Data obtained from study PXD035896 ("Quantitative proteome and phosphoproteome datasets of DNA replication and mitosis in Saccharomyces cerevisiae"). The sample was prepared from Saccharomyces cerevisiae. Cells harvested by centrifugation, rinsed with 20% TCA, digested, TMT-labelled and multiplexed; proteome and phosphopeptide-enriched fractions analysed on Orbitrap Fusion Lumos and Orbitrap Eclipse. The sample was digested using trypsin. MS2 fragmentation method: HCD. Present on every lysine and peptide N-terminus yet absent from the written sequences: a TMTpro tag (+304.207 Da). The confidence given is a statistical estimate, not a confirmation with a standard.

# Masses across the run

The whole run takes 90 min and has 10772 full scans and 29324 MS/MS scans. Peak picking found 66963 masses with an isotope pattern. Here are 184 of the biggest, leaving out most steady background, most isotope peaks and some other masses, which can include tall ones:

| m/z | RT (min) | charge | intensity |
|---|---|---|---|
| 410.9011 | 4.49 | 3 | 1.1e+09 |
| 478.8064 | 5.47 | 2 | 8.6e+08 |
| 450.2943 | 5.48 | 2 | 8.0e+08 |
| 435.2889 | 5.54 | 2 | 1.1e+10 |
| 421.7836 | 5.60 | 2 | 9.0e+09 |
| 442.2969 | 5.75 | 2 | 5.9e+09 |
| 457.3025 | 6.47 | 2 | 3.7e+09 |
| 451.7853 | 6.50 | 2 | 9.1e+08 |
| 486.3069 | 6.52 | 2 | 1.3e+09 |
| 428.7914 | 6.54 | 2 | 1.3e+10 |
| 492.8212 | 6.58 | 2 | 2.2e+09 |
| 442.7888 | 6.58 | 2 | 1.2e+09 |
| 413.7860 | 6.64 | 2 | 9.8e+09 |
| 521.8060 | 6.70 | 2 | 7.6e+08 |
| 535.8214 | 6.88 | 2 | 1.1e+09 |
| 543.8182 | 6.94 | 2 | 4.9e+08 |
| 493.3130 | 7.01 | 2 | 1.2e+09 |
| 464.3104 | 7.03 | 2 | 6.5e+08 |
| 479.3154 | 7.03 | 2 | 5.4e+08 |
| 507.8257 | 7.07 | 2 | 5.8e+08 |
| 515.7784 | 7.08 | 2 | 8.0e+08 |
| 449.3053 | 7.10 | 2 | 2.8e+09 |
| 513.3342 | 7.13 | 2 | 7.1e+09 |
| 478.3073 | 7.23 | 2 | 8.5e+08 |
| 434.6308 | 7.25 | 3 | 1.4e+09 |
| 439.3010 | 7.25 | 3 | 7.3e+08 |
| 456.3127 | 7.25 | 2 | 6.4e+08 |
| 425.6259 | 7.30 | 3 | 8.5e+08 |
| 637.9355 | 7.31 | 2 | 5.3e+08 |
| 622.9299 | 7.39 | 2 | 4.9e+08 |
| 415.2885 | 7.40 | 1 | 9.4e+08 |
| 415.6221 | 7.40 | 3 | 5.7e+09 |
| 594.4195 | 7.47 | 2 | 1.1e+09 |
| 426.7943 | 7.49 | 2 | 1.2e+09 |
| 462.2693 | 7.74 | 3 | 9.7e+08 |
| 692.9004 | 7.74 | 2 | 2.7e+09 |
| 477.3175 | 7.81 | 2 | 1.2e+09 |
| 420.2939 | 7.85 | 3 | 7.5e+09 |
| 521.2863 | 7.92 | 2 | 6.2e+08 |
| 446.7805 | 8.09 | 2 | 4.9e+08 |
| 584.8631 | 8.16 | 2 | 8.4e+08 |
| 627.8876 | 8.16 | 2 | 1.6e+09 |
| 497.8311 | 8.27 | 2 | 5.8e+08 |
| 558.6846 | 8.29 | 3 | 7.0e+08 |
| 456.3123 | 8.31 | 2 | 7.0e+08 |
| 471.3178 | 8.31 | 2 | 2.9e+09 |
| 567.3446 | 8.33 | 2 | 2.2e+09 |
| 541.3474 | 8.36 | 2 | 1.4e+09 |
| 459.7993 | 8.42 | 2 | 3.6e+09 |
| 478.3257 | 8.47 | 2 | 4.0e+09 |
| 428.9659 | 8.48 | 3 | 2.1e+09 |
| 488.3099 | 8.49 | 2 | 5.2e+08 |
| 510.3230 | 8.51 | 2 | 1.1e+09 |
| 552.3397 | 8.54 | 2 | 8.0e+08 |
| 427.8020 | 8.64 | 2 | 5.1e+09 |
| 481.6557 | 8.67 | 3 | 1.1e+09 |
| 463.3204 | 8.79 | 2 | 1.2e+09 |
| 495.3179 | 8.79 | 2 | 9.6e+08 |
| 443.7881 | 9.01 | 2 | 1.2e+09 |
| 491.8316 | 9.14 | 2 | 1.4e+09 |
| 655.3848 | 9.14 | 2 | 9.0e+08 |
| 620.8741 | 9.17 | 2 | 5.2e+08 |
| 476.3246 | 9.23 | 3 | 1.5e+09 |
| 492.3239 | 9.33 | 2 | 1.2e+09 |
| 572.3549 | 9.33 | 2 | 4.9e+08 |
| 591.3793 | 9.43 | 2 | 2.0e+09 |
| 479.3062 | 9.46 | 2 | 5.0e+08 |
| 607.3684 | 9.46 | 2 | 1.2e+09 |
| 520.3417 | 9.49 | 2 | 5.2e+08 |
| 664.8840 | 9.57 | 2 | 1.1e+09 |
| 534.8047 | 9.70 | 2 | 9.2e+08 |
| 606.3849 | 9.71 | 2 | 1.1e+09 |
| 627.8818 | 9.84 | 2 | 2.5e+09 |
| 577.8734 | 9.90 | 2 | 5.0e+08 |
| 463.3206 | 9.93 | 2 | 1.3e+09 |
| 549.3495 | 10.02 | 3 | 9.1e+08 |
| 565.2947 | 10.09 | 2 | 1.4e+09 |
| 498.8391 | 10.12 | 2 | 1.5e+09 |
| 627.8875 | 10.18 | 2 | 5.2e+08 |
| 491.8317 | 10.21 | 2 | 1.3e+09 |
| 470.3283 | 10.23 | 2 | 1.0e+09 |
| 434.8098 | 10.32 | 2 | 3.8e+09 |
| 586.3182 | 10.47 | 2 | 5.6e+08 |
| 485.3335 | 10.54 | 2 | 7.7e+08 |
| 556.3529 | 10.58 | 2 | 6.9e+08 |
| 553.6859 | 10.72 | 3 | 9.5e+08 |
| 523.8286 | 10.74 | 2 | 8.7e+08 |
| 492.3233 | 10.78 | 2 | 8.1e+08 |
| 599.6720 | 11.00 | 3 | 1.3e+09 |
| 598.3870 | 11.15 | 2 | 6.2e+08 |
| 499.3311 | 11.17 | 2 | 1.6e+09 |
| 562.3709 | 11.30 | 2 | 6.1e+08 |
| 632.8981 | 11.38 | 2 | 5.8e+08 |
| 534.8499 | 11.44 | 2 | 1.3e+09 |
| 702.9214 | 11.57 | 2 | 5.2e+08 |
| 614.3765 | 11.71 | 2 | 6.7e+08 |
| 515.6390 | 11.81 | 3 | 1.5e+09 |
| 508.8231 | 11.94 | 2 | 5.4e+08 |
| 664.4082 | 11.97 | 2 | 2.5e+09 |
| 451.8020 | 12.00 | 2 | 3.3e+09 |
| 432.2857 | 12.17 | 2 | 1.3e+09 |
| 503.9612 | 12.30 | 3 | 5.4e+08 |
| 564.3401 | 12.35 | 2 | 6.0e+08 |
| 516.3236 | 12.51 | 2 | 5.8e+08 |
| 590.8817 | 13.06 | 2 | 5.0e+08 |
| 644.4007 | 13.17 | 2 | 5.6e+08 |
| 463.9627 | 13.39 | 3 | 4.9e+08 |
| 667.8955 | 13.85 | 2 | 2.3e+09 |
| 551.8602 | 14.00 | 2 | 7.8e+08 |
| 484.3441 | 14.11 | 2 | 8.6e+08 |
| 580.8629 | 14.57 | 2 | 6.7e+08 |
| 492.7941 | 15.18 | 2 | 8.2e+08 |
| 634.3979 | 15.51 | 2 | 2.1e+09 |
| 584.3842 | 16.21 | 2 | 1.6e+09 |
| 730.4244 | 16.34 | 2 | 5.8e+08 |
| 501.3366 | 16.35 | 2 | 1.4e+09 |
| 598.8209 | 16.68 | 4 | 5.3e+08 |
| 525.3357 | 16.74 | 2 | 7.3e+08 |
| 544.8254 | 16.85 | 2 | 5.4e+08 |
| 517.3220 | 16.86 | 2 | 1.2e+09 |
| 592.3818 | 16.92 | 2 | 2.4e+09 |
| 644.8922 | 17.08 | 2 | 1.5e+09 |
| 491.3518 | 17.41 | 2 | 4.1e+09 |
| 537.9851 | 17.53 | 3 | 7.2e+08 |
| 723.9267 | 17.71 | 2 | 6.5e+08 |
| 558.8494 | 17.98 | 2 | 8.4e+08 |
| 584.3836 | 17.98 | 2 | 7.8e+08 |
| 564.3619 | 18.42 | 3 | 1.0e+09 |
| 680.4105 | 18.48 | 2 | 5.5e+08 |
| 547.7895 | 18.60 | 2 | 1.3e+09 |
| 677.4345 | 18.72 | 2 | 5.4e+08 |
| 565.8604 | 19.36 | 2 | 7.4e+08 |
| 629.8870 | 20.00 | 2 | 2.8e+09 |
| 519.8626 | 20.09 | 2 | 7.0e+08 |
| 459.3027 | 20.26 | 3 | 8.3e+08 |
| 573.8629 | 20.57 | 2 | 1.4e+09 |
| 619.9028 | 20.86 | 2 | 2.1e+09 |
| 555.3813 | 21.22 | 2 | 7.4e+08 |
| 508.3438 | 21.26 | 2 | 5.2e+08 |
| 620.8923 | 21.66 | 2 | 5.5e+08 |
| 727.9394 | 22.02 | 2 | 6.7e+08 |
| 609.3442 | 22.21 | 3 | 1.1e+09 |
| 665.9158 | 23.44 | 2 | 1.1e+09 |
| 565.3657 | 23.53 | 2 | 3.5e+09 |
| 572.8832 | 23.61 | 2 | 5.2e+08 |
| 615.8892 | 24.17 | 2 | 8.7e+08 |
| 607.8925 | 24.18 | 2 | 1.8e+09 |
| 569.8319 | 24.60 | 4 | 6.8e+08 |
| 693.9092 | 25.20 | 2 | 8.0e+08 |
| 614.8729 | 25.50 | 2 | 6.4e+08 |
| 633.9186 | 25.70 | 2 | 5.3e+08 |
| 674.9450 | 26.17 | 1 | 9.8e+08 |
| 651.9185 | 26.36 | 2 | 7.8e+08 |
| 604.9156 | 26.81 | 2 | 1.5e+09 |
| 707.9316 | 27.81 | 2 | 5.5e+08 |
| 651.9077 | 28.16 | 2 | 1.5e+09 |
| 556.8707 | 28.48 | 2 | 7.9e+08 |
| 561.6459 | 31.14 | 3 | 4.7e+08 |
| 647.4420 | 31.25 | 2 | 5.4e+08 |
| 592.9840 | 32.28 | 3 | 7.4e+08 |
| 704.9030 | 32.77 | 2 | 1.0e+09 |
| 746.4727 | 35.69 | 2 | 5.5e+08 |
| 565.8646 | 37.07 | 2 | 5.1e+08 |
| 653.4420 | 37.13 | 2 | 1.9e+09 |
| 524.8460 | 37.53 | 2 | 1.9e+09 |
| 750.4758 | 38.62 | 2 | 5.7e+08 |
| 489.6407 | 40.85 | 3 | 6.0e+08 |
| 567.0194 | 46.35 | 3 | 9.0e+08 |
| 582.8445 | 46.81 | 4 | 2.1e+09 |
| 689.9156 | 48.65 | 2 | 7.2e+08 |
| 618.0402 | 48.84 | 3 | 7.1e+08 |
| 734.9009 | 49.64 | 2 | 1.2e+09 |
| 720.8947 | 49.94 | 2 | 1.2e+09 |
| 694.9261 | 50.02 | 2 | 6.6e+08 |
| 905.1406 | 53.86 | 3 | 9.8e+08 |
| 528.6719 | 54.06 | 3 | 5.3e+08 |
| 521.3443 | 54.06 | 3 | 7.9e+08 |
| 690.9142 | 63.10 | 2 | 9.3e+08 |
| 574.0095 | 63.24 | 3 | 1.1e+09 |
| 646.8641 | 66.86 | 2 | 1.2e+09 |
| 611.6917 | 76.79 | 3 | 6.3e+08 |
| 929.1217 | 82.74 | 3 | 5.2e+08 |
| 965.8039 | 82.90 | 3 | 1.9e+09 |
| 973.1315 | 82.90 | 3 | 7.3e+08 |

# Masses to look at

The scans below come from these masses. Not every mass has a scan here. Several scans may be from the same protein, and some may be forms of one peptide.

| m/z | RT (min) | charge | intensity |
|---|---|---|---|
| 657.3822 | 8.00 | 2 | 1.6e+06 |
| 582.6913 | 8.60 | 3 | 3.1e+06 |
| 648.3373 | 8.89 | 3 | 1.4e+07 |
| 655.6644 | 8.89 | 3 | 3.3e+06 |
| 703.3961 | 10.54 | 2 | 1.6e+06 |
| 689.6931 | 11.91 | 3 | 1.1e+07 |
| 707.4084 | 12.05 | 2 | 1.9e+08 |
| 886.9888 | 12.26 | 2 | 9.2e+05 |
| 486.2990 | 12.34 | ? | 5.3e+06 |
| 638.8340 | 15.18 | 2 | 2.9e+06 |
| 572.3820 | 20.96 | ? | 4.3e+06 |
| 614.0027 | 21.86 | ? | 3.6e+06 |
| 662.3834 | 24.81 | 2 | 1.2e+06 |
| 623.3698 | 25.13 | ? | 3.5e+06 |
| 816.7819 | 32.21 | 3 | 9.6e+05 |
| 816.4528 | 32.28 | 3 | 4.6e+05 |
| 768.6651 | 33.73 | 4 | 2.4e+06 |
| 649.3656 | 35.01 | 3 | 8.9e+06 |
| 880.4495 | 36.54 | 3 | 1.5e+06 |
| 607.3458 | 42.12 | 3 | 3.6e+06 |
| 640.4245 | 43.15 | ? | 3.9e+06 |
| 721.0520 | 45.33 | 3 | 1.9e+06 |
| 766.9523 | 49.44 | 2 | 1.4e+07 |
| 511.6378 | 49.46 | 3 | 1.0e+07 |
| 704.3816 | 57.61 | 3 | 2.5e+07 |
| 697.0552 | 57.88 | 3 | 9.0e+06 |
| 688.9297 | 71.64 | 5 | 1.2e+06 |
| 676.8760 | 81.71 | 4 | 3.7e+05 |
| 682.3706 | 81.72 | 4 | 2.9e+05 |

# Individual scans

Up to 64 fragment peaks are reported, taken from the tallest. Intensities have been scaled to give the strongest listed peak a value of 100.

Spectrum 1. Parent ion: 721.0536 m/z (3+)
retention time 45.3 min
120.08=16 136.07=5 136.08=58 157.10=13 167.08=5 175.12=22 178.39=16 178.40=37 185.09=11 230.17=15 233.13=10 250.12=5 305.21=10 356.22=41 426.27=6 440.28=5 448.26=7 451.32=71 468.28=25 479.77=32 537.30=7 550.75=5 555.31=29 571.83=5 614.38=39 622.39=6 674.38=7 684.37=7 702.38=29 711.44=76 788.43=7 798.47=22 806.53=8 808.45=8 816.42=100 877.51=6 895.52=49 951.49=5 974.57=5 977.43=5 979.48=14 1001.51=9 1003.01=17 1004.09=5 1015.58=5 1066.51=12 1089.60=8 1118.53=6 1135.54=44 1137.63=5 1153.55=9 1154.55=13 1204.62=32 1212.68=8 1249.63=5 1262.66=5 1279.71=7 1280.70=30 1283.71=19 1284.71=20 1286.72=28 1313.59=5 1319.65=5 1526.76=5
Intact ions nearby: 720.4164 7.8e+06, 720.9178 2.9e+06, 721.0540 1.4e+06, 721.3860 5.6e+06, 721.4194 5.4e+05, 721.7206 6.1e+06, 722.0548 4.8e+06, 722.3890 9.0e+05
What each peak is: 451.32 is y(1); 614.38 is y(2); 711.44 is y(3); 356.22 is y(3)^2; 798.47 is y(4); 895.52 is y(5); 448.26 is y(5)^2; 468.28 is b(1); 555.31 is b(2); 702.38 is b(3); 816.42 is b(4); 979.48 is b(5); 1066.51 is b(6); 1153.55 is b(7); 877.51 is y(5)-H2O; 537.30 is b(2)-H2O; 684.37 is b(3)-H2O; 1135.54 is b(7)-H2O; 440.28 is a(1); 674.38 is a(3); 788.43 is a(4); 951.49 is a(5); 157.10 is internal PS-CO; 167.08 is internal PS-H2O; 185.09 is internal PS; 120.08 is immonium F; 136.08 is immonium Y; 305.21 is tag ion; 1154.55 is b(7)+i
Ranking:
  YSFNYSSLPSPYK | 0.99
Source protein: Nucleoporin NUP60 (NUP60, P39705)

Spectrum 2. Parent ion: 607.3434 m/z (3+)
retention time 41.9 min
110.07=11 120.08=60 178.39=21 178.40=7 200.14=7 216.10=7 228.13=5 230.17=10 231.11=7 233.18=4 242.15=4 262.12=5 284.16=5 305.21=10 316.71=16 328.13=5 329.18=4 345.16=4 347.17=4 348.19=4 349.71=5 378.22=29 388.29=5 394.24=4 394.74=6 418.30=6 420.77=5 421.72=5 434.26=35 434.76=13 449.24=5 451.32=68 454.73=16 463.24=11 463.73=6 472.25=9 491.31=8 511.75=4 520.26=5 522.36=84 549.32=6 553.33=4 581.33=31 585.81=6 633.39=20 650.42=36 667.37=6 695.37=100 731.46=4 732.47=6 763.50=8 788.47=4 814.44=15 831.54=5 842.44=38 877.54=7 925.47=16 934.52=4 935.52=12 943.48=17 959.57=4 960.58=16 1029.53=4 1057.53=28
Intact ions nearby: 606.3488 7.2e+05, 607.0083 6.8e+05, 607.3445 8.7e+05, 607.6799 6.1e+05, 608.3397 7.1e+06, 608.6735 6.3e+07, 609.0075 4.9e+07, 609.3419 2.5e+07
What each peak is: 451.32 is y(1); 522.36 is y(2); 650.42 is y(3); 763.50 is y(4); 877.54 is y(5); 434.26 is b(1); 581.33 is b(2); 695.37 is b(3); 842.44 is b(4); 943.48 is b(5); 1057.53 is b(6); 633.39 is y(3)-NH3; 960.58 is y(6)-H2O; 925.47 is b(5)-H2O; 553.33 is a(2); 667.37 is a(3); 814.44 is a(4); 1029.53 is a(6); 200.14 is internal NL-CO; 216.10 is internal TN; 228.13 is internal NL; 242.15 is internal LQ; 262.12 is internal FN; 329.18 is internal TNL; 120.08 is immonium F; 305.21 is tag ion
Ranking:
  EFNFTNLQAK | 0.99
Source protein: Nucleoporin NUP60 (NUP60, P39705)

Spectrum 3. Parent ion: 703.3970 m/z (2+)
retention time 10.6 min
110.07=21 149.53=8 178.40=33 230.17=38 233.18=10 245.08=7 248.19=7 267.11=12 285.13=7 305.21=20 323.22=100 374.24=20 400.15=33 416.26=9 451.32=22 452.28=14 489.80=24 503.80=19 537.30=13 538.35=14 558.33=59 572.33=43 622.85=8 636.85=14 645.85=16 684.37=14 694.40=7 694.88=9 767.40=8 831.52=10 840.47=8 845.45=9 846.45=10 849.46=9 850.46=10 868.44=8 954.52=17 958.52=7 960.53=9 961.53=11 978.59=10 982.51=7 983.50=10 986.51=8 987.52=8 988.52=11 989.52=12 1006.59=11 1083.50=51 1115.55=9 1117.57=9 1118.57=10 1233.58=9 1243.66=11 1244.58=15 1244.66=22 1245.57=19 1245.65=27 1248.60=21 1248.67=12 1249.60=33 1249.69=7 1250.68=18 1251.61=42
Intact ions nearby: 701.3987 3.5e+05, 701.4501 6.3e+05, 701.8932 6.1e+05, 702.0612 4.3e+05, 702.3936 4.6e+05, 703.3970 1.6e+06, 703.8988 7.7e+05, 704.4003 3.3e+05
What each peak is: 451.32 is y(1); 538.35 is y(2); 840.47 is y(5); 954.52 is y(6); 452.28 is b(1); 767.40 is b(4); 868.44 is b(5); 694.40 is precursor-H2O^2; 694.88 is precursor-NH3^2; 305.21 is tag ion
Ranking:
  FNSNTSK | 0.70
Source protein: Protein NBA1 (NBA1, Q08229), if the peptide is right

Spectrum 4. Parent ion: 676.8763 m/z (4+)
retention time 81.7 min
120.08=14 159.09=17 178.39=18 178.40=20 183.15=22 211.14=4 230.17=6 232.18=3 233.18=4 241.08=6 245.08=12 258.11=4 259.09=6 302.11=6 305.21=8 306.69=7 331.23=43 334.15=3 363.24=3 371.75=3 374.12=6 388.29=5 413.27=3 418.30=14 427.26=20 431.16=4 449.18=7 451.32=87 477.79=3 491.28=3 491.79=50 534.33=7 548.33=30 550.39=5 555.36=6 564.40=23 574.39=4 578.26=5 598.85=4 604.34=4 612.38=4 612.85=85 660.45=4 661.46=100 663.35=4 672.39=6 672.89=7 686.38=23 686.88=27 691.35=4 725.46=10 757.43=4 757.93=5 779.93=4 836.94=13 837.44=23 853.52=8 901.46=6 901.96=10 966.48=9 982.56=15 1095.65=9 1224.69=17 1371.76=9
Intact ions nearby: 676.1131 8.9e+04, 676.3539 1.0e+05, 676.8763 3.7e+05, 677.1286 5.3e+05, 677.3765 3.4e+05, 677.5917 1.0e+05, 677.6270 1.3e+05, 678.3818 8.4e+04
What each peak is: 451.32 is y(1); 564.40 is y(2); 661.46 is y(3); 331.23 is y(3)^2; 418.30 is b(1); 555.36 is b(2); 612.38 is b(3); 306.69 is b(3)^2; 725.46 is b(4); 363.24 is b(4)^2; 853.52 is b(5); 427.26 is b(5)^2; 982.56 is b(6); 491.79 is b(6)^2; 1095.65 is b(7); 548.33 is b(7)^2; 1224.69 is b(8); 612.85 is b(8)^2; 1371.76 is b(9); 686.38 is b(9)^2; 836.94 is b(11)^2; 901.46 is b(12)^2; 604.34 is b(8)-NH3^2; 183.15 is internal IP-CO; 211.14 is internal IP; 241.08 is internal EE-H2O; 245.08 is internal DE; 258.11 is internal QE; 259.09 is internal EE; 302.11 is internal WD; 334.15 is internal FW; 374.12 is internal DEE; 431.16 is internal WDE; 449.18 is internal FWD; 120.08 is immonium F; 159.09 is immonium W; 305.21 is tag ion; 686.88 is b(9)^2+i; 837.44 is b(11)^2+i; 901.96 is b(12)^2+i
Ranking:
  LHGLQELEFWDEEIPIK | 0.99
Source protein: Uncharacterized protein YGR111W (YGR111W, P53265)

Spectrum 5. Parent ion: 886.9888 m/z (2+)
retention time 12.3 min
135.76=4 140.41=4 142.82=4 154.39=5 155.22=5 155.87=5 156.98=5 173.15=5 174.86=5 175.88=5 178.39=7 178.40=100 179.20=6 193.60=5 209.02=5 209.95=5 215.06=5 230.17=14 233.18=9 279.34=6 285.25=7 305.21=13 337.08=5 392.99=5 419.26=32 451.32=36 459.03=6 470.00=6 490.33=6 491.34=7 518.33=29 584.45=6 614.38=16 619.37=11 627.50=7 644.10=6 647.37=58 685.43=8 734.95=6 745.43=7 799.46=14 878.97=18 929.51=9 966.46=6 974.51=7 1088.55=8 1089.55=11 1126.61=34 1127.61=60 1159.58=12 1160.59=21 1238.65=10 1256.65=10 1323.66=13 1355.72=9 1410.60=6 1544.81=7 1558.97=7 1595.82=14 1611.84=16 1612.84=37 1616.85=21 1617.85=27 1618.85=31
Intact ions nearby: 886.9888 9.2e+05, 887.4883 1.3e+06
What each peak is: 451.32 is y(1); 614.38 is y(2); 685.43 is y(3); 799.46 is y(4); 1126.61 is y(7); 419.26 is b(1); 518.33 is b(2); 647.37 is b(3); 974.51 is b(6); 1088.55 is b(7); 1159.58 is b(8); 490.33 is a(2); 619.37 is a(3); 305.21 is tag ion
Ranking:
  NVEPTENAYK | 0.99
Source protein: Nucleoporin NUP60 (NUP60, P39705)

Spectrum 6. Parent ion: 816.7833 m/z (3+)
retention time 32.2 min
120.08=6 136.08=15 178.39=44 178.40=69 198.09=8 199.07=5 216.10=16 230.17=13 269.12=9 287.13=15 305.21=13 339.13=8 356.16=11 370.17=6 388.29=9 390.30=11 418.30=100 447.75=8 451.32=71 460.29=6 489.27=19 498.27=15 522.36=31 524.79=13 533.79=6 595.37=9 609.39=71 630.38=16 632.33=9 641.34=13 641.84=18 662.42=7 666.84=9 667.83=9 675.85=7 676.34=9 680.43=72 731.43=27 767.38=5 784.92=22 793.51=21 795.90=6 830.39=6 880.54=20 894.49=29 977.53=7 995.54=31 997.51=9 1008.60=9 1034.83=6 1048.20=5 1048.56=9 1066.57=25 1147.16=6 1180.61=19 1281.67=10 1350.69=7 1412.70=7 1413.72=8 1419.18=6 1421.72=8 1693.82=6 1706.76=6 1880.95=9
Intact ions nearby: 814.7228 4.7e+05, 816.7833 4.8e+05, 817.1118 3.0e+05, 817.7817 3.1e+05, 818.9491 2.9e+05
What each peak is: 451.32 is y(1); 522.36 is y(2); 609.39 is y(3); 680.43 is y(4); 793.51 is y(5); 880.54 is y(6); 1008.60 is y(7); 418.30 is b(1); 630.38 is b(3); 731.43 is b(4); 894.49 is b(5); 995.54 is b(6); 1066.57 is b(7); 1180.61 is b(8); 1281.67 is b(9); 662.42 is y(4)-H2O; 977.53 is b(6)-H2O; 1048.56 is b(7)-H2O; 1350.69 is b(10)-H2O; 1421.72 is b(11)-H2O; 390.30 is a(1); 198.09 is internal NT-H2O; 216.10 is internal NT; 269.12 is internal TAN-H2O; 287.13 is internal TAN; 136.08 is immonium Y; 305.21 is tag ion
Ranking:
  IPDTYTANTSAQSIASAK with an M+1 precursor | 0.99
Source protein: Nucleoporin NUP60 (NUP60, P39705)

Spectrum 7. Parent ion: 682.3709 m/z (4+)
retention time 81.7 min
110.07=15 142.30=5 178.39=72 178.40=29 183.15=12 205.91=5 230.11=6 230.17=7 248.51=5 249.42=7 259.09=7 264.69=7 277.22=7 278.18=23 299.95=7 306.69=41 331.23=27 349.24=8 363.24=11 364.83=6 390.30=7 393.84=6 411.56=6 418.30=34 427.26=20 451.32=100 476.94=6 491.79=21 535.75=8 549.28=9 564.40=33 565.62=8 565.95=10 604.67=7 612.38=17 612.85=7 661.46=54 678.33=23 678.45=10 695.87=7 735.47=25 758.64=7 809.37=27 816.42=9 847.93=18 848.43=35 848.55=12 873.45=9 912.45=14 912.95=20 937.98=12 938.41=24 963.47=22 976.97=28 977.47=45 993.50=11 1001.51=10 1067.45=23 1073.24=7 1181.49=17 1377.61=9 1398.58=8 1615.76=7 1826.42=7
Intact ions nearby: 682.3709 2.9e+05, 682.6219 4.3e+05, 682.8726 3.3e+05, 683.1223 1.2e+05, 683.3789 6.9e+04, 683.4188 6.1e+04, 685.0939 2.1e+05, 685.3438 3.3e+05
Relative to scan 4, the neutral mass is about 21.98 Da heavier. Recurring here: scan 4's b(4)^2, b(5)^2, b(6)^2, b(8)^2, y(1), y(2), y(3) and y(3)^2. Moved by the same mass, divided by the ion's charge: scan 4's b(11)^2 to 847.93, b(12)^2 to 912.45.
What each peak is: 451.32 is y(1); 564.40 is y(2); 661.46 is y(3); 331.23 is y(3)^2; 816.42 is y(10)^2; 1001.51 is y(13)^2; 418.30 is b(1); 278.18 is b(2)^2; 612.38 is b(3); 306.69 is b(3)^2; 363.24 is b(4)^2; 427.26 is b(5)^2; 491.79 is b(6)^2; 612.85 is b(8)^2; 847.93 is b(11)^2; 912.45 is b(12)^2; 976.97 is b(13)^2; 390.30 is a(1); 259.09 is internal EE; 110.07 is immonium H; 848.43 is b(11)^2+i; 912.95 is b(12)^2+i; 977.47 is b(13)^2+i
Ranking:
  LHGLQELEFWDEEIPIK plus a sodium ion in place of a proton (+21.982 Da), site not determined | 0.90
Source protein: Uncharacterized protein YGR111W (YGR111W, P53265)

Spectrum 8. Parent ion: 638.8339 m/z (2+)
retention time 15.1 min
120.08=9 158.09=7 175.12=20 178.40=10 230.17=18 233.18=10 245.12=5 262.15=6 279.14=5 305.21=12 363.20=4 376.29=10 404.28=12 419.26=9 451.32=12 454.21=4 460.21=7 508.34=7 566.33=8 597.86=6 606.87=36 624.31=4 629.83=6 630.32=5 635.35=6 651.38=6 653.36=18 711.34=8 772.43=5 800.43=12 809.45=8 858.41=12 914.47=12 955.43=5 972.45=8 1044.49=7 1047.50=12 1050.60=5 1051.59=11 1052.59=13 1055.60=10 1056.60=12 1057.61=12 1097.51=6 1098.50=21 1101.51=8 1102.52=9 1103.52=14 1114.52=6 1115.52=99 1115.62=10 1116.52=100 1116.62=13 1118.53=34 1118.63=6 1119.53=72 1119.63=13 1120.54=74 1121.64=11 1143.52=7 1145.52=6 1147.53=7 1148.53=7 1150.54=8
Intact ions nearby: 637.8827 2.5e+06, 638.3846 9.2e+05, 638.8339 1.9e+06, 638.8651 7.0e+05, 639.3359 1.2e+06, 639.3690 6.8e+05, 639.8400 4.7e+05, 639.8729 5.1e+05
What each peak is: 175.12 is y(1); 262.15 is y(2); 363.20 is y(3); 624.31 is y(5); 711.34 is y(6); 858.41 is y(7); 419.26 is b(1); 566.33 is b(2); 653.36 is b(3); 800.43 is b(4); 914.47 is b(5); 158.09 is y(1)-NH3; 245.12 is y(2)-NH3; 460.21 is y(4)-NH3; 635.35 is b(3)-H2O; 772.43 is a(4); 629.83 is precursor-H2O^2; 630.32 is precursor-NH3^2; 120.08 is immonium F; 305.21 is tag ion
Ranking:
  NFSFNTSR | 0.99
Source protein: Nucleoporin NUP60 (NUP60, P39705)

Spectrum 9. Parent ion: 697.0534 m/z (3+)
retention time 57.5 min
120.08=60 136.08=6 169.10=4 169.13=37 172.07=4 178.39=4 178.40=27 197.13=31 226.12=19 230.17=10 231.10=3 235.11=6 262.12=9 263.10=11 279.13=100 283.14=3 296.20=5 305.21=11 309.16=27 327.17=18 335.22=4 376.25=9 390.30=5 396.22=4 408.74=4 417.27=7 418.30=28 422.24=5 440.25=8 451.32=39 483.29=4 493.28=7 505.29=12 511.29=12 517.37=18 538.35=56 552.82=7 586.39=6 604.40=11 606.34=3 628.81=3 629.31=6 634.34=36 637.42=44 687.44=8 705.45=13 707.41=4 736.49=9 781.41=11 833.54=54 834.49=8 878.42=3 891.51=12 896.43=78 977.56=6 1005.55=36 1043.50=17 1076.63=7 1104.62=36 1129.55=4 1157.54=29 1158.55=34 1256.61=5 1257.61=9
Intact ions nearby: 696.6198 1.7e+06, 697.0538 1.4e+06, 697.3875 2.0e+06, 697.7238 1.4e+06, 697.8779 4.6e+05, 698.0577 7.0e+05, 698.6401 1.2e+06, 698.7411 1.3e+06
What each peak is: 451.32 is y(1); 538.35 is y(2); 637.42 is y(3); 736.49 is y(4); 833.54 is y(5); 417.27 is y(5)^2; 376.25 is b(1); 505.29 is b(2); 634.34 is b(3); 781.41 is b(4); 896.43 is b(5); 1043.50 is b(6); 1157.54 is b(7); 1256.61 is b(8); 878.42 is b(5)-H2O; 606.34 is a(3); 1129.55 is a(7); 169.13 is internal VP-CO; 197.13 is internal VP; 235.11 is internal FD-CO; 262.12 is internal FN; 263.10 is internal FD; 296.20 is internal VPV; 120.08 is immonium F; 305.21 is tag ion; 1158.55 is b(7)+i
Ranking:
  AEEFDFNVPVVSK | 0.99
Source protein: Nucleoporin NUP60 (NUP60, P39705)

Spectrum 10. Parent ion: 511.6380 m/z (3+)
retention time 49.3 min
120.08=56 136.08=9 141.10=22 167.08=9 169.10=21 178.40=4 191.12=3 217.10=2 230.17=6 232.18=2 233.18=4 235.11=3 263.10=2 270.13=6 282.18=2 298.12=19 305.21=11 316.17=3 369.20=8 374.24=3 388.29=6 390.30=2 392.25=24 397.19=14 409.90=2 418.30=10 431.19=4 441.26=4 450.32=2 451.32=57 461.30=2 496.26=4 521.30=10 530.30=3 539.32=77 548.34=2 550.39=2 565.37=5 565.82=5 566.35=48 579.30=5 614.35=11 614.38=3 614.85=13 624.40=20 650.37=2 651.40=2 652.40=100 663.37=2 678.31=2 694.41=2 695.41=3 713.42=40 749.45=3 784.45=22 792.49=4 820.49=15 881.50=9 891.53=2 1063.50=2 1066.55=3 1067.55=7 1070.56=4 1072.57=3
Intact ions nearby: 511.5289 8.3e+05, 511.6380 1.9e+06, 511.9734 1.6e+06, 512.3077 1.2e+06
What each peak is: 451.32 is y(1); 566.35 is y(2); 713.42 is y(3); 784.45 is y(4); 881.50 is y(5); 441.26 is y(5)^2; 392.25 is b(1); 539.32 is b(2); 652.40 is b(3); 749.45 is b(4); 820.49 is b(5); 548.34 is y(2)-H2O; 695.41 is y(3)-H2O; 521.30 is b(2)-H2O; 624.40 is a(3); 792.49 is a(5); 141.10 is internal PA-CO; 169.10 is internal PA; 235.11 is internal FD-CO; 263.10 is internal FD; 282.18 is internal LPA; 316.17 is internal PAF; 431.19 is internal PAFD; 120.08 is immonium F; 305.21 is tag ion
Ranking:
  SFLPAFDK | 0.99
Source protein: Cytoplasmic 60S subunit biogenesis factor REI1 (REI1, P38344)

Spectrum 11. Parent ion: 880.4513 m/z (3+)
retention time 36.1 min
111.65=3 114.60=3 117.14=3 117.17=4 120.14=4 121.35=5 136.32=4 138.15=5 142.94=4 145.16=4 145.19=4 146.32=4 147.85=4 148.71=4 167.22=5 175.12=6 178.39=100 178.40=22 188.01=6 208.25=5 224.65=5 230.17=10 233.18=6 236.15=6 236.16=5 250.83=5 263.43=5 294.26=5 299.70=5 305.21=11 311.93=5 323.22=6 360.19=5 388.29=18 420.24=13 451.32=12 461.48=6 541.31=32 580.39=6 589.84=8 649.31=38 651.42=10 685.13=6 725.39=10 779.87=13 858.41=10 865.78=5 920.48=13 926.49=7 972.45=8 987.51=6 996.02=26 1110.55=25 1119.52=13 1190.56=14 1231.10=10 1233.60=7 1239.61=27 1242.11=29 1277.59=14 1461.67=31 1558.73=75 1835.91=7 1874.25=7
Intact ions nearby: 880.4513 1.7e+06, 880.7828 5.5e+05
What each peak is: 175.12 is y(1); 858.41 is y(7); 972.45 is y(8); 1119.52 is y(9); 1190.56 is y(10); 1277.59 is y(11); 1461.67 is y(13); 1558.73 is y(14); 779.87 is y(14)^2; 996.02 is y(15)^2; 1110.55 is y(18)^2; 420.24 is b(1); 649.31 is b(4); 541.31 is b(5)^2; 589.84 is b(6)^2; 725.39 is b(9)^2; 987.51 is y(15)-NH3^2; 305.21 is tag ion
Ranking:
  DGGDKPPSSAFNFSFNTSR | 0.99
Source protein: Nucleoporin NUP60 (NUP60, P39705)

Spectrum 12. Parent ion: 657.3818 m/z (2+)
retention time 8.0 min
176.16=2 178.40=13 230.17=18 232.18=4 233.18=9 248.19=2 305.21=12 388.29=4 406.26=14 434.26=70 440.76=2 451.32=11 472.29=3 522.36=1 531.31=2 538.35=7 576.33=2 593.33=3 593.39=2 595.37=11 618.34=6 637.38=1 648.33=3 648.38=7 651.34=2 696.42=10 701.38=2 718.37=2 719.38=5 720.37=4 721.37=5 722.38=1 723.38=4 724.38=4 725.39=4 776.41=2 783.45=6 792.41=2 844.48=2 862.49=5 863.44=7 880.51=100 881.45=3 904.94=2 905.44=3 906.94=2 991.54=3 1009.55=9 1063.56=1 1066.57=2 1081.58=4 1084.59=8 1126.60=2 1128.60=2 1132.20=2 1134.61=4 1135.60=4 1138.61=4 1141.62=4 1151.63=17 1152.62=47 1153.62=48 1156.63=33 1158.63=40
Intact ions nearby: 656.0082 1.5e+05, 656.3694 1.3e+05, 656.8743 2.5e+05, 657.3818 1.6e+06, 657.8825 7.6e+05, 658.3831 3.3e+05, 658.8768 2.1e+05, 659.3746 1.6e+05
What each peak is: 451.32 is y(1); 538.35 is y(2); 595.37 is y(3); 696.42 is y(4); 783.45 is y(5); 880.51 is y(6); 440.76 is y(6)^2; 434.26 is b(1); 531.31 is b(2); 618.34 is b(3); 776.41 is b(5); 863.44 is b(6); 862.49 is y(6)-H2O; 701.38 is b(4)-H2O; 406.26 is a(1); 648.38 is precursor-H2O^2; 305.21 is tag ion
Ranking:
  EPSTGSK | 0.99
Source protein: Histone H2A.Z-specific chaperone CHZ1 (CHZ1, P40019)

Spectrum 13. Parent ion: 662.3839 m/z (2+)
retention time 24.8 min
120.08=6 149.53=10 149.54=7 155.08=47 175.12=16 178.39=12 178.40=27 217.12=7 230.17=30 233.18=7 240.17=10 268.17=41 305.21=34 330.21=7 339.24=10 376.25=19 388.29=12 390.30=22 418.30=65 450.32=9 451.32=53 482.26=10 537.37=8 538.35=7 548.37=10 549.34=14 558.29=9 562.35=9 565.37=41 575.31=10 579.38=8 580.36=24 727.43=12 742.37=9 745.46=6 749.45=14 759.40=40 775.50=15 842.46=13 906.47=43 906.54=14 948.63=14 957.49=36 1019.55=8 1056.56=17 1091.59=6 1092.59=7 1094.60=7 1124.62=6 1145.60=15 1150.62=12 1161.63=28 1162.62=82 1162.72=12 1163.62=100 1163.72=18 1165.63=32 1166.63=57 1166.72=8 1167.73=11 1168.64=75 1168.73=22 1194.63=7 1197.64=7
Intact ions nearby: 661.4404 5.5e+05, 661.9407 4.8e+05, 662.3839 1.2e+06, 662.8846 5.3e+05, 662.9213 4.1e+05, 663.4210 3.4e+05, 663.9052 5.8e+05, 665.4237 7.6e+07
What each peak is: 175.12 is y(1); 575.31 is y(5); 759.40 is y(7); 906.47 is y(8); 418.30 is b(1); 565.37 is b(2); 749.45 is b(4); 558.29 is y(5)-NH3; 742.37 is y(7)-NH3; 390.30 is a(1); 537.37 is a(2); 120.08 is immonium F; 305.21 is tag ion
Ranking:
  LFPSPTTTR | 0.55
Source protein: Protein NBA1 (NBA1, Q08229), if the peptide is right

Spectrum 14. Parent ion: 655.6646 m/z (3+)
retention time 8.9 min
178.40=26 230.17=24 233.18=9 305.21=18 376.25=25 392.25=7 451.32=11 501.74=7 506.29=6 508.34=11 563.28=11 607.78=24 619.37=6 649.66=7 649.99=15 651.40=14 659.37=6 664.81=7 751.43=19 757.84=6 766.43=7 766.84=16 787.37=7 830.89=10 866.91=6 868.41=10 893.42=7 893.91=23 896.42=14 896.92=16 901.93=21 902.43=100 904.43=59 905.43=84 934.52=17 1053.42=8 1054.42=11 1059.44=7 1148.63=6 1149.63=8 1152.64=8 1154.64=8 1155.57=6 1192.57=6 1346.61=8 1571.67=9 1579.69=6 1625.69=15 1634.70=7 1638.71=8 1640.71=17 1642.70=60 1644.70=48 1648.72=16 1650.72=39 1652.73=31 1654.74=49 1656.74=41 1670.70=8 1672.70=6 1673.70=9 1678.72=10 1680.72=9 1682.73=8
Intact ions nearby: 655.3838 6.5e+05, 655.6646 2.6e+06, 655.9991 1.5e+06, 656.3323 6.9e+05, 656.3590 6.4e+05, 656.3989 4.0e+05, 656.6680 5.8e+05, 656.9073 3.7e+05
What each peak is: 451.32 is y(1); 508.34 is y(2); 751.43 is y(4); 501.74 is y(6)^2; 1346.61 is y(9); 787.37 is y(11)^2; 392.25 is b(1); 506.29 is b(2); 619.37 is b(3); 664.81 is y(9)-H2O^2; 649.66 is precursor-H2O^3; 649.99 is precursor-NH3^3; 305.21 is tag ion
Ranking:
  SNLSQENDNEGK with a sodium ion in place of a proton (+21.982 Da); the site is not settled | 0.40
Source protein: Nucleoporin NUP60 (NUP60, P39705), if the peptide is right

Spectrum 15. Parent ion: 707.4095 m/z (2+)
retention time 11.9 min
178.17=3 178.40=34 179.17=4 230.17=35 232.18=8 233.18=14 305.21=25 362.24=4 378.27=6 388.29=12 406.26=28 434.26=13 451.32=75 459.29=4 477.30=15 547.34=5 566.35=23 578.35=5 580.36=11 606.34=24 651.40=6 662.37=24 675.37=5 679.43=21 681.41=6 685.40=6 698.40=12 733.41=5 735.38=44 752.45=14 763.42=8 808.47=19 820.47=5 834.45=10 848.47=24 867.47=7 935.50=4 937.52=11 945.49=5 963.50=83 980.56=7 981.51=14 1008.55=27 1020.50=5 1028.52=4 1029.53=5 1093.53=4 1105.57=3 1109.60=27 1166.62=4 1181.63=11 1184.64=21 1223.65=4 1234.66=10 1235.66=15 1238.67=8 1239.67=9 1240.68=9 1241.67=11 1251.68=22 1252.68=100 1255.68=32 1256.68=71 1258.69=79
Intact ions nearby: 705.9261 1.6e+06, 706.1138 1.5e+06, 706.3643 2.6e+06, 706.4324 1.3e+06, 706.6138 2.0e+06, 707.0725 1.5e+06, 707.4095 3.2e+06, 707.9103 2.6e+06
What each peak is: 451.32 is y(1); 566.35 is y(2); 679.43 is y(3); 808.47 is y(4); 937.52 is y(5); 1008.55 is y(6); 406.26 is b(1); 477.30 is b(2); 606.34 is b(3); 735.38 is b(4); 848.47 is b(5); 963.50 is b(6); 459.29 is b(2)-H2O; 945.49 is b(6)-H2O; 378.27 is a(1); 578.35 is a(3); 820.47 is a(5); 935.50 is a(6); 698.40 is precursor-H2O^2; 305.21 is tag ion
Ranking:
  TAEELDK | 0.99
Source protein: Histone H2A.Z-specific chaperone CHZ1 (CHZ1, P40019)

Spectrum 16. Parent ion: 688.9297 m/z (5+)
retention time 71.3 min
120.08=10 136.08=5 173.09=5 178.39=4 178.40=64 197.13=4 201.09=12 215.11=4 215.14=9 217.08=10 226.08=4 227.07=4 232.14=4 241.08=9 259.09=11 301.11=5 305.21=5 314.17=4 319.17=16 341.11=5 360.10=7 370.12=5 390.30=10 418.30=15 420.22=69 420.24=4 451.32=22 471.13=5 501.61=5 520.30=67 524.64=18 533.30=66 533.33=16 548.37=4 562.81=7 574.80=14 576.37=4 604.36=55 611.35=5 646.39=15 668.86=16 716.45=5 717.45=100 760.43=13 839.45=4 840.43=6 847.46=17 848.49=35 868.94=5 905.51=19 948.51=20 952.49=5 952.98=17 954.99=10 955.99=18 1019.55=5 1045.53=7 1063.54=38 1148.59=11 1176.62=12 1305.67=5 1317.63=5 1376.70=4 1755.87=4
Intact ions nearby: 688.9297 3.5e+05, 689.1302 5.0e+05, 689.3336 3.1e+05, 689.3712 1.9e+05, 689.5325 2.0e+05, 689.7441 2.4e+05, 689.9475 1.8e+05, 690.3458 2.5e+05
What each peak is: 232.14 is y(2); 319.17 is y(3); 420.22 is y(4); 533.30 is y(5); 646.39 is y(6); 760.43 is y(7); 847.46 is y(8); 948.51 is y(9); 1063.54 is y(10); 1176.62 is y(11); 1305.67 is y(12); 1376.70 is y(13); 418.30 is b(1); 533.33 is b(2); 604.36 is b(3); 717.45 is b(4); 848.49 is b(5); 905.51 is b(6); 1019.55 is b(7); 1148.59 is b(8); 215.11 is y(2)-NH3; 1045.53 is y(10)-H2O; 1317.63 is b(10)-NH3; 390.30 is a(1); 576.37 is a(3); 173.09 is internal AE-CO; 197.13 is internal IT-H2O; 201.09 is internal AE; 215.14 is internal IT; 217.08 is internal DT; 241.08 is internal EE-H2O; 259.09 is internal EE; 301.11 is internal GNE; 314.17 is internal LAE; 360.10 is internal EDD; 305.21 is tag ion
Ranking:
  LDALMGNEGEEEEDDLAEIDTSNIITSGR | 0.99
Source protein: Histone H2A.Z-specific chaperone CHZ1 (CHZ1, P40019)

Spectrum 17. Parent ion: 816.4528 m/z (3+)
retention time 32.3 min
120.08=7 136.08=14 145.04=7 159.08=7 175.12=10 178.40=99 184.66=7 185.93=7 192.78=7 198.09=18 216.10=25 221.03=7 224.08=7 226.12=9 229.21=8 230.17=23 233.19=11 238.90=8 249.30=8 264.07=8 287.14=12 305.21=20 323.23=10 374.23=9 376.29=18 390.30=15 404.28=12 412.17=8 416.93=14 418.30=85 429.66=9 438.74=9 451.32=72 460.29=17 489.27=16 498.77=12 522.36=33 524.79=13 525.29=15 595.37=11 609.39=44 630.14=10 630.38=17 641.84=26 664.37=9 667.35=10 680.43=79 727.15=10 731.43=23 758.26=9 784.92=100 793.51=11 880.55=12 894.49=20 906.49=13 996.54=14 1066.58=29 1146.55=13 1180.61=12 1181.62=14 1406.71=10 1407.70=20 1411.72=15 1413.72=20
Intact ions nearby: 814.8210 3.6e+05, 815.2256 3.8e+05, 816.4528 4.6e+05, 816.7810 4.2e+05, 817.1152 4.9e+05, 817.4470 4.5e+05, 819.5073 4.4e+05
What each peak is: 451.32 is y(1); 522.36 is y(2); 609.39 is y(3); 680.43 is y(4); 793.51 is y(5); 880.55 is y(6); 418.30 is b(1); 630.38 is b(3); 731.43 is b(4); 894.49 is b(5); 1066.58 is b(7); 1180.61 is b(8); 390.30 is a(1); 287.14 is internal TAN; 136.08 is immonium Y; 305.21 is tag ion; 1181.62 is b(8)+i
Ranking:
  IPDTYTANTSAQSIASAK | 0.90
Source protein: Nucleoporin NUP60 (NUP60, P39705)

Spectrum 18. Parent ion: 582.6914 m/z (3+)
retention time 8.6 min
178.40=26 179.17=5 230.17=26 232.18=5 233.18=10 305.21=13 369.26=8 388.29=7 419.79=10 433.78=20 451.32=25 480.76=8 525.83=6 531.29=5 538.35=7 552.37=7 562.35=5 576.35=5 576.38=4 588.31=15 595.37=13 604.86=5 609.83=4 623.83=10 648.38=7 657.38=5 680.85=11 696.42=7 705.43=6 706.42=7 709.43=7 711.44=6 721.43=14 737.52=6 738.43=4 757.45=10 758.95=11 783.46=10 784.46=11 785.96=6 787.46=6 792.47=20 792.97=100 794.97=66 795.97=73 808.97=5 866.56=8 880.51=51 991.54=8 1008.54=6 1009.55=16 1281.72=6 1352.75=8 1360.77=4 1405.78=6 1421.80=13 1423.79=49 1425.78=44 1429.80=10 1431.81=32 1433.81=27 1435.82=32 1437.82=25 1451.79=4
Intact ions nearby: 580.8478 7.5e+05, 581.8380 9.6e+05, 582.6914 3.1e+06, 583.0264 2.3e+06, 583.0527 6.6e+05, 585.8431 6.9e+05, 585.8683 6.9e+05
Relative to scan 12, the neutral mass is about 432.30 Da heavier. The peaks in common include that scan's y(1), y(2), y(3), y(4), y(5) and y(6). Shifted by that mass: scan 12's b(1) to 866.56 (b(2) here).
What each peak is: 451.32 is y(1); 538.35 is y(2); 595.37 is y(3); 696.42 is y(4); 783.46 is y(5); 880.51 is y(6); 1009.55 is y(7); 737.52 is b(1); 369.26 is b(1)^2; 866.56 is b(2); 433.78 is b(2)^2; 525.83 is b(4)^2; 576.35 is b(5)^2; 604.86 is b(6)^2; 648.38 is b(7)^2; 991.54 is y(7)-H2O; 305.21 is tag ion
Ranking:
  KEPSTGSK | 0.99
Source protein: Histone H2A.Z-specific chaperone CHZ1 (CHZ1, P40019)

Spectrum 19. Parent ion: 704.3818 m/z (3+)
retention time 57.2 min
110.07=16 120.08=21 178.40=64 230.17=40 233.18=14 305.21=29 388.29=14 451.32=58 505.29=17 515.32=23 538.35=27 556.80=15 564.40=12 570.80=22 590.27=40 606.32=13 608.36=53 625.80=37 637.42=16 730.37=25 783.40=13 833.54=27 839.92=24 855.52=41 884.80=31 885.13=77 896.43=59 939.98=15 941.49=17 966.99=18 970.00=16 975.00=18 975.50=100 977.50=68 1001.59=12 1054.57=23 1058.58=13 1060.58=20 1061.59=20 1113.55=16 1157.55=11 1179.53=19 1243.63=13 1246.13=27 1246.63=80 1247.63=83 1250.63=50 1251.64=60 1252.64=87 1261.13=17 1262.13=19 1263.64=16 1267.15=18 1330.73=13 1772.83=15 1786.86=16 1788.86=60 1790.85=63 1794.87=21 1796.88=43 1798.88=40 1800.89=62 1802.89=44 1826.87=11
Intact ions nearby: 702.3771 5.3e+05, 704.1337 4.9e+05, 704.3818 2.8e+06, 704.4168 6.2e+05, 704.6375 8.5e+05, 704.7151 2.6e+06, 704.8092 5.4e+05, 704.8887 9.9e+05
What each peak is: nothing assigned
Ranking: no confident match

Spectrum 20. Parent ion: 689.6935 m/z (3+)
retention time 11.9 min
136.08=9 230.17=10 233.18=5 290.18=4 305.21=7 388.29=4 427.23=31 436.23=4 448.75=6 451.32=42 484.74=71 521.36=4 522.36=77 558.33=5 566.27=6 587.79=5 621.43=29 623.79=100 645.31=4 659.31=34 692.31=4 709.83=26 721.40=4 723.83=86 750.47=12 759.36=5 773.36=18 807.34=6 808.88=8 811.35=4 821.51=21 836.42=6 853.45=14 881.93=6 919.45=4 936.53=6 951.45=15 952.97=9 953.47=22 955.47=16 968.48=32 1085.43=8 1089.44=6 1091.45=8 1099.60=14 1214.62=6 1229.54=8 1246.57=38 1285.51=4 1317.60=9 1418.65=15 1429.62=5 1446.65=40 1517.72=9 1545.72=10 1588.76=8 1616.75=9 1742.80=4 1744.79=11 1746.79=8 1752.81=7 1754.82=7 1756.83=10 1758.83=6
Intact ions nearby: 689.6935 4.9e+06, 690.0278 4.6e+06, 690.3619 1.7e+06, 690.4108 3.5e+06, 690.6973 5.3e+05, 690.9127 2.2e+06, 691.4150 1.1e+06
What each peak is: 451.32 is y(1); 522.36 is y(2); 621.43 is y(3); 750.47 is y(4); 821.51 is y(5); 936.53 is y(6); 1099.60 is y(7); 1214.62 is y(8); 853.45 is b(4); 427.23 is b(4)^2; 968.48 is b(5); 484.74 is b(5)^2; 566.27 is b(6)^2; 1246.57 is b(7); 623.79 is b(7)^2; 1317.60 is b(8); 659.31 is b(8)^2; 1446.65 is b(9); 723.83 is b(9)^2; 1545.72 is b(10); 773.36 is b(10)^2; 1616.75 is b(11); 808.88 is b(11)^2; 1588.76 is y(11)-H2O; 558.33 is b(2)-NH3; 721.40 is b(3)-NH3; 836.42 is b(4)-NH3; 951.45 is b(5)-NH3; 1229.54 is b(7)-NH3; 1429.62 is b(9)-NH3; 1418.65 is a(9); 1517.72 is a(10); 136.08 is immonium Y; 305.21 is tag ion
Ranking:
  RNYDDYDAEVAK | 0.99
Source protein: Histone H2A.Z-specific chaperone CHZ1 (CHZ1, P40019)

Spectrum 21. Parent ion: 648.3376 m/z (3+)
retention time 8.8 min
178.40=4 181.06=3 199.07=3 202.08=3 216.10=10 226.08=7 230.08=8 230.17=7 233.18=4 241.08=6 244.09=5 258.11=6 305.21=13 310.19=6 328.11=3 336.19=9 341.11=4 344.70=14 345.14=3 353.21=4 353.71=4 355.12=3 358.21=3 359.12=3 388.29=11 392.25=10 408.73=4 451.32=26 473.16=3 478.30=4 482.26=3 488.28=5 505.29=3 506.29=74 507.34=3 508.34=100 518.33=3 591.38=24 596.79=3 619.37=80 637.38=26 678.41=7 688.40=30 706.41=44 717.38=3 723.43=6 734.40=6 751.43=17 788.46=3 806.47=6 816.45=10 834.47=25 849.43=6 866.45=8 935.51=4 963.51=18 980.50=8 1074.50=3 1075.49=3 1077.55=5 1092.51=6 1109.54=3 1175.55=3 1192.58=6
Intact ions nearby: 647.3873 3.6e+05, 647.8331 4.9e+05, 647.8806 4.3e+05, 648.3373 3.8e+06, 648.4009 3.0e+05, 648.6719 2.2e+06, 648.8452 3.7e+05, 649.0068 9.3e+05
What each peak is: 451.32 is y(1); 508.34 is y(2); 637.38 is y(3); 751.43 is y(4); 866.45 is y(5); 980.50 is y(6); 1109.54 is y(7); 392.25 is b(1); 506.29 is b(2); 619.37 is b(3); 706.41 is b(4); 834.47 is b(5); 963.51 is b(6); 1077.55 is b(7); 1192.58 is b(8); 310.19 is y(3)-H2O^2; 734.40 is y(4)-NH3; 849.43 is y(5)-NH3; 1092.51 is y(7)-NH3; 488.28 is b(2)-H2O; 688.40 is b(4)-H2O; 816.45 is b(5)-H2O; 1175.55 is b(8)-NH3; 478.30 is a(2); 591.38 is a(3); 678.41 is a(4); 806.47 is a(5); 935.51 is a(6); 202.08 is internal ND-CO; 216.10 is internal SQ; 226.08 is internal EN-H2O; 230.08 is internal ND; 244.09 is internal EN; 258.11 is internal QE; 341.11 is internal END-H2O; 345.14 is internal SQE; 359.12 is internal END; 473.16 is internal ENDN; 305.21 is tag ion
Ranking:
  SNLSQENDNEGK | 0.99
Source protein: Nucleoporin NUP60 (NUP60, P39705)

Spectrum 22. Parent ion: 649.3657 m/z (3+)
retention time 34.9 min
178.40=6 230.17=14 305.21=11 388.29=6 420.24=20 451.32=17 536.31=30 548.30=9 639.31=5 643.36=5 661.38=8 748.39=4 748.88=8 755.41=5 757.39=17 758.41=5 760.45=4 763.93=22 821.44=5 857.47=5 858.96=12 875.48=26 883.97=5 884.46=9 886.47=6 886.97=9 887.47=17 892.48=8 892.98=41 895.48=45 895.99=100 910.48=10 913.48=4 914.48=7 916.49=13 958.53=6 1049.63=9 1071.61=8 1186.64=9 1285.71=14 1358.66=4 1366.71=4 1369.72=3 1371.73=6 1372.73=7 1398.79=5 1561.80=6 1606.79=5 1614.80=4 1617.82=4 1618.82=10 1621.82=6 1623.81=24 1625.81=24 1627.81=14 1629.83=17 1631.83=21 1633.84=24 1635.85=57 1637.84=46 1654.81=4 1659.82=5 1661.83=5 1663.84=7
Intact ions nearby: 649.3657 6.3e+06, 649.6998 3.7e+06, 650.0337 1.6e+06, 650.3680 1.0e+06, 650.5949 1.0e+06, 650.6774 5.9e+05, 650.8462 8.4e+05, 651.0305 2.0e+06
What each peak is: nothing assigned
Ranking: no reliable match

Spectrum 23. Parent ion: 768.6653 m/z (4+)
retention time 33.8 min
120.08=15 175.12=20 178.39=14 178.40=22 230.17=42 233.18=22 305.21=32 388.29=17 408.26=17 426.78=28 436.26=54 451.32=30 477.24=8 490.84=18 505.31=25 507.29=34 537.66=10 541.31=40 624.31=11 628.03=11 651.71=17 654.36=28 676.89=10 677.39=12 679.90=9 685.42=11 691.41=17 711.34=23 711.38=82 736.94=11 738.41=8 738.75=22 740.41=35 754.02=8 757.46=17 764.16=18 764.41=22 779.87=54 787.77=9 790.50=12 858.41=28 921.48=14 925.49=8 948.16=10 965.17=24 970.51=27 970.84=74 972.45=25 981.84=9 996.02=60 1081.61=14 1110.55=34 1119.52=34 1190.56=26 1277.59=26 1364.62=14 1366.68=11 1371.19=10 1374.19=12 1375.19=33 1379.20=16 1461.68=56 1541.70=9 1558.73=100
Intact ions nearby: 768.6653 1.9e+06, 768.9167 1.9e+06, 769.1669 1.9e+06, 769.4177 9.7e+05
Relative to scan 11, the neutral mass is about 432.30 Da heavier. The peaks in common include scan 11's y(9), y(10), y(11), y(13), y(14), y(14)^2, y(15)^2 and y(18)^2. Shifted by that mass, divided by the ion's charge: that scan's b(4) to 1081.61 (b(5) here), b(5)^2 to 757.46 (b(6)^2 here).
What each peak is: 175.12 is y(1); 477.24 is y(4); 624.31 is y(5); 711.34 is y(6); 858.41 is y(7); 972.45 is y(8); 1119.52 is y(9); 1190.56 is y(10); 1277.59 is y(11); 1364.62 is y(12); 1461.68 is y(13); 1558.73 is y(14); 779.87 is y(14)^2; 996.02 is y(15)^2; 1110.55 is y(18)^2; 426.78 is b(2)^2; 1081.61 is b(5); 541.31 is b(5)^2; 757.46 is b(6)^2; 505.31 is b(6)^3; 537.66 is b(7)^3; 628.03 is b(10)^3; 651.71 is b(11)^3; 738.75 is b(13)^3; 787.77 is b(14)^3; 1541.70 is y(14)-NH3; 764.16 is precursor-H2O^4; 764.41 is precursor-NH3^4; 120.08 is immonium F; 305.21 is tag ion
Ranking:
  KDGGDKPPSSAFNFSFNTSR | 0.99
Source protein: Nucleoporin NUP60 (NUP60, P39705)

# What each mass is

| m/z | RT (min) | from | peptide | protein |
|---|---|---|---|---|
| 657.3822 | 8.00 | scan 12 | EPSTGSK | CHZ1 |
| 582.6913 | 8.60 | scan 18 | KEPSTGSK | CHZ1 |
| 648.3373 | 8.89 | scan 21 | SNLSQENDNEGK | NUP60 |
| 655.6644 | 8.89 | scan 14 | SNLSQENDNEGK, carrying a sodium ion in place of a proton (+21.982 Da) at an undetermined site (only a guess) | NUP60, if the peptide is right |
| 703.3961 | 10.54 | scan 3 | FNSNTSK (uncertain) | NBA1, if the peptide is right |
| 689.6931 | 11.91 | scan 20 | RNYDDYDAEVAK | CHZ1 |
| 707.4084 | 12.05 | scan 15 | TAEELDK | CHZ1 |
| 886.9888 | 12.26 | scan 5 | NVEPTENAYK | NUP60 |
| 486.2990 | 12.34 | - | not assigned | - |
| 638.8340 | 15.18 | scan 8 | NFSFNTSR | NUP60 |
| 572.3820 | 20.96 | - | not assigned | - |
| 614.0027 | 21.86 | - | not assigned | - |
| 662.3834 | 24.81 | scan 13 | LFPSPTTTR (uncertain) | NBA1, if the peptide is right |
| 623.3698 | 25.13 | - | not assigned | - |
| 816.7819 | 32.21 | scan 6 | IPDTYTANTSAQSIASAK with an M+1 precursor | NUP60 |
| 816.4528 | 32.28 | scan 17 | IPDTYTANTSAQSIASAK | NUP60 |
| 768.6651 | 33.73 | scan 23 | KDGGDKPPSSAFNFSFNTSR | NUP60 |
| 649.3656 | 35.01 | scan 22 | not assigned | - |
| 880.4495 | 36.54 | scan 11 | DGGDKPPSSAFNFSFNTSR | NUP60 |
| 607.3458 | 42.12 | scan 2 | EFNFTNLQAK | NUP60 |
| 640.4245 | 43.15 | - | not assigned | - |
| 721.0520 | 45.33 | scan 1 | YSFNYSSLPSPYK | NUP60 |
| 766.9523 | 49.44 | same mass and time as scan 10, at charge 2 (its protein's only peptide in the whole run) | SFLPAFDK | REI1 (rests on one peptide) |
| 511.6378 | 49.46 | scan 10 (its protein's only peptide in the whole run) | SFLPAFDK | REI1 (rests on one peptide) |
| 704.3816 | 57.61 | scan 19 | not assigned | - |
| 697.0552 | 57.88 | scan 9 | AEEFDFNVPVVSK | NUP60 |
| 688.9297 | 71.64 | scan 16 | LDALMGNEGEEEEDDLAEIDTSNIITSGR | CHZ1 |
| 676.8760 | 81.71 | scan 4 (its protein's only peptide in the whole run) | LHGLQELEFWDEEIPIK | YGR111W (rests on one peptide) |
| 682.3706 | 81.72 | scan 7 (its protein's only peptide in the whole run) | LHGLQELEFWDEEIPIK, carrying a sodium ion in place of a proton (+21.982 Da) at an undetermined site | YGR111W (rests on one peptide) |

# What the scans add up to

- Scans 1, 2, 5, 6, 8, 9, 11, 17, 21 and 23: 9 peptides of Nucleoporin NUP60 (NUP60, P39705). These scans cover residues 213-225, 237-254, 386-415, 426-435, 480-491 and 506-518 of its 539 residues. Scan 14 may belong here too.
- Scans 12, 15, 16, 18 and 20: 5 peptides of Histone H2A.Z-specific chaperone CHZ1 (CHZ1, P40019). These scans cover residues 36-47, 77-105 and 117-131 of its 153 residues.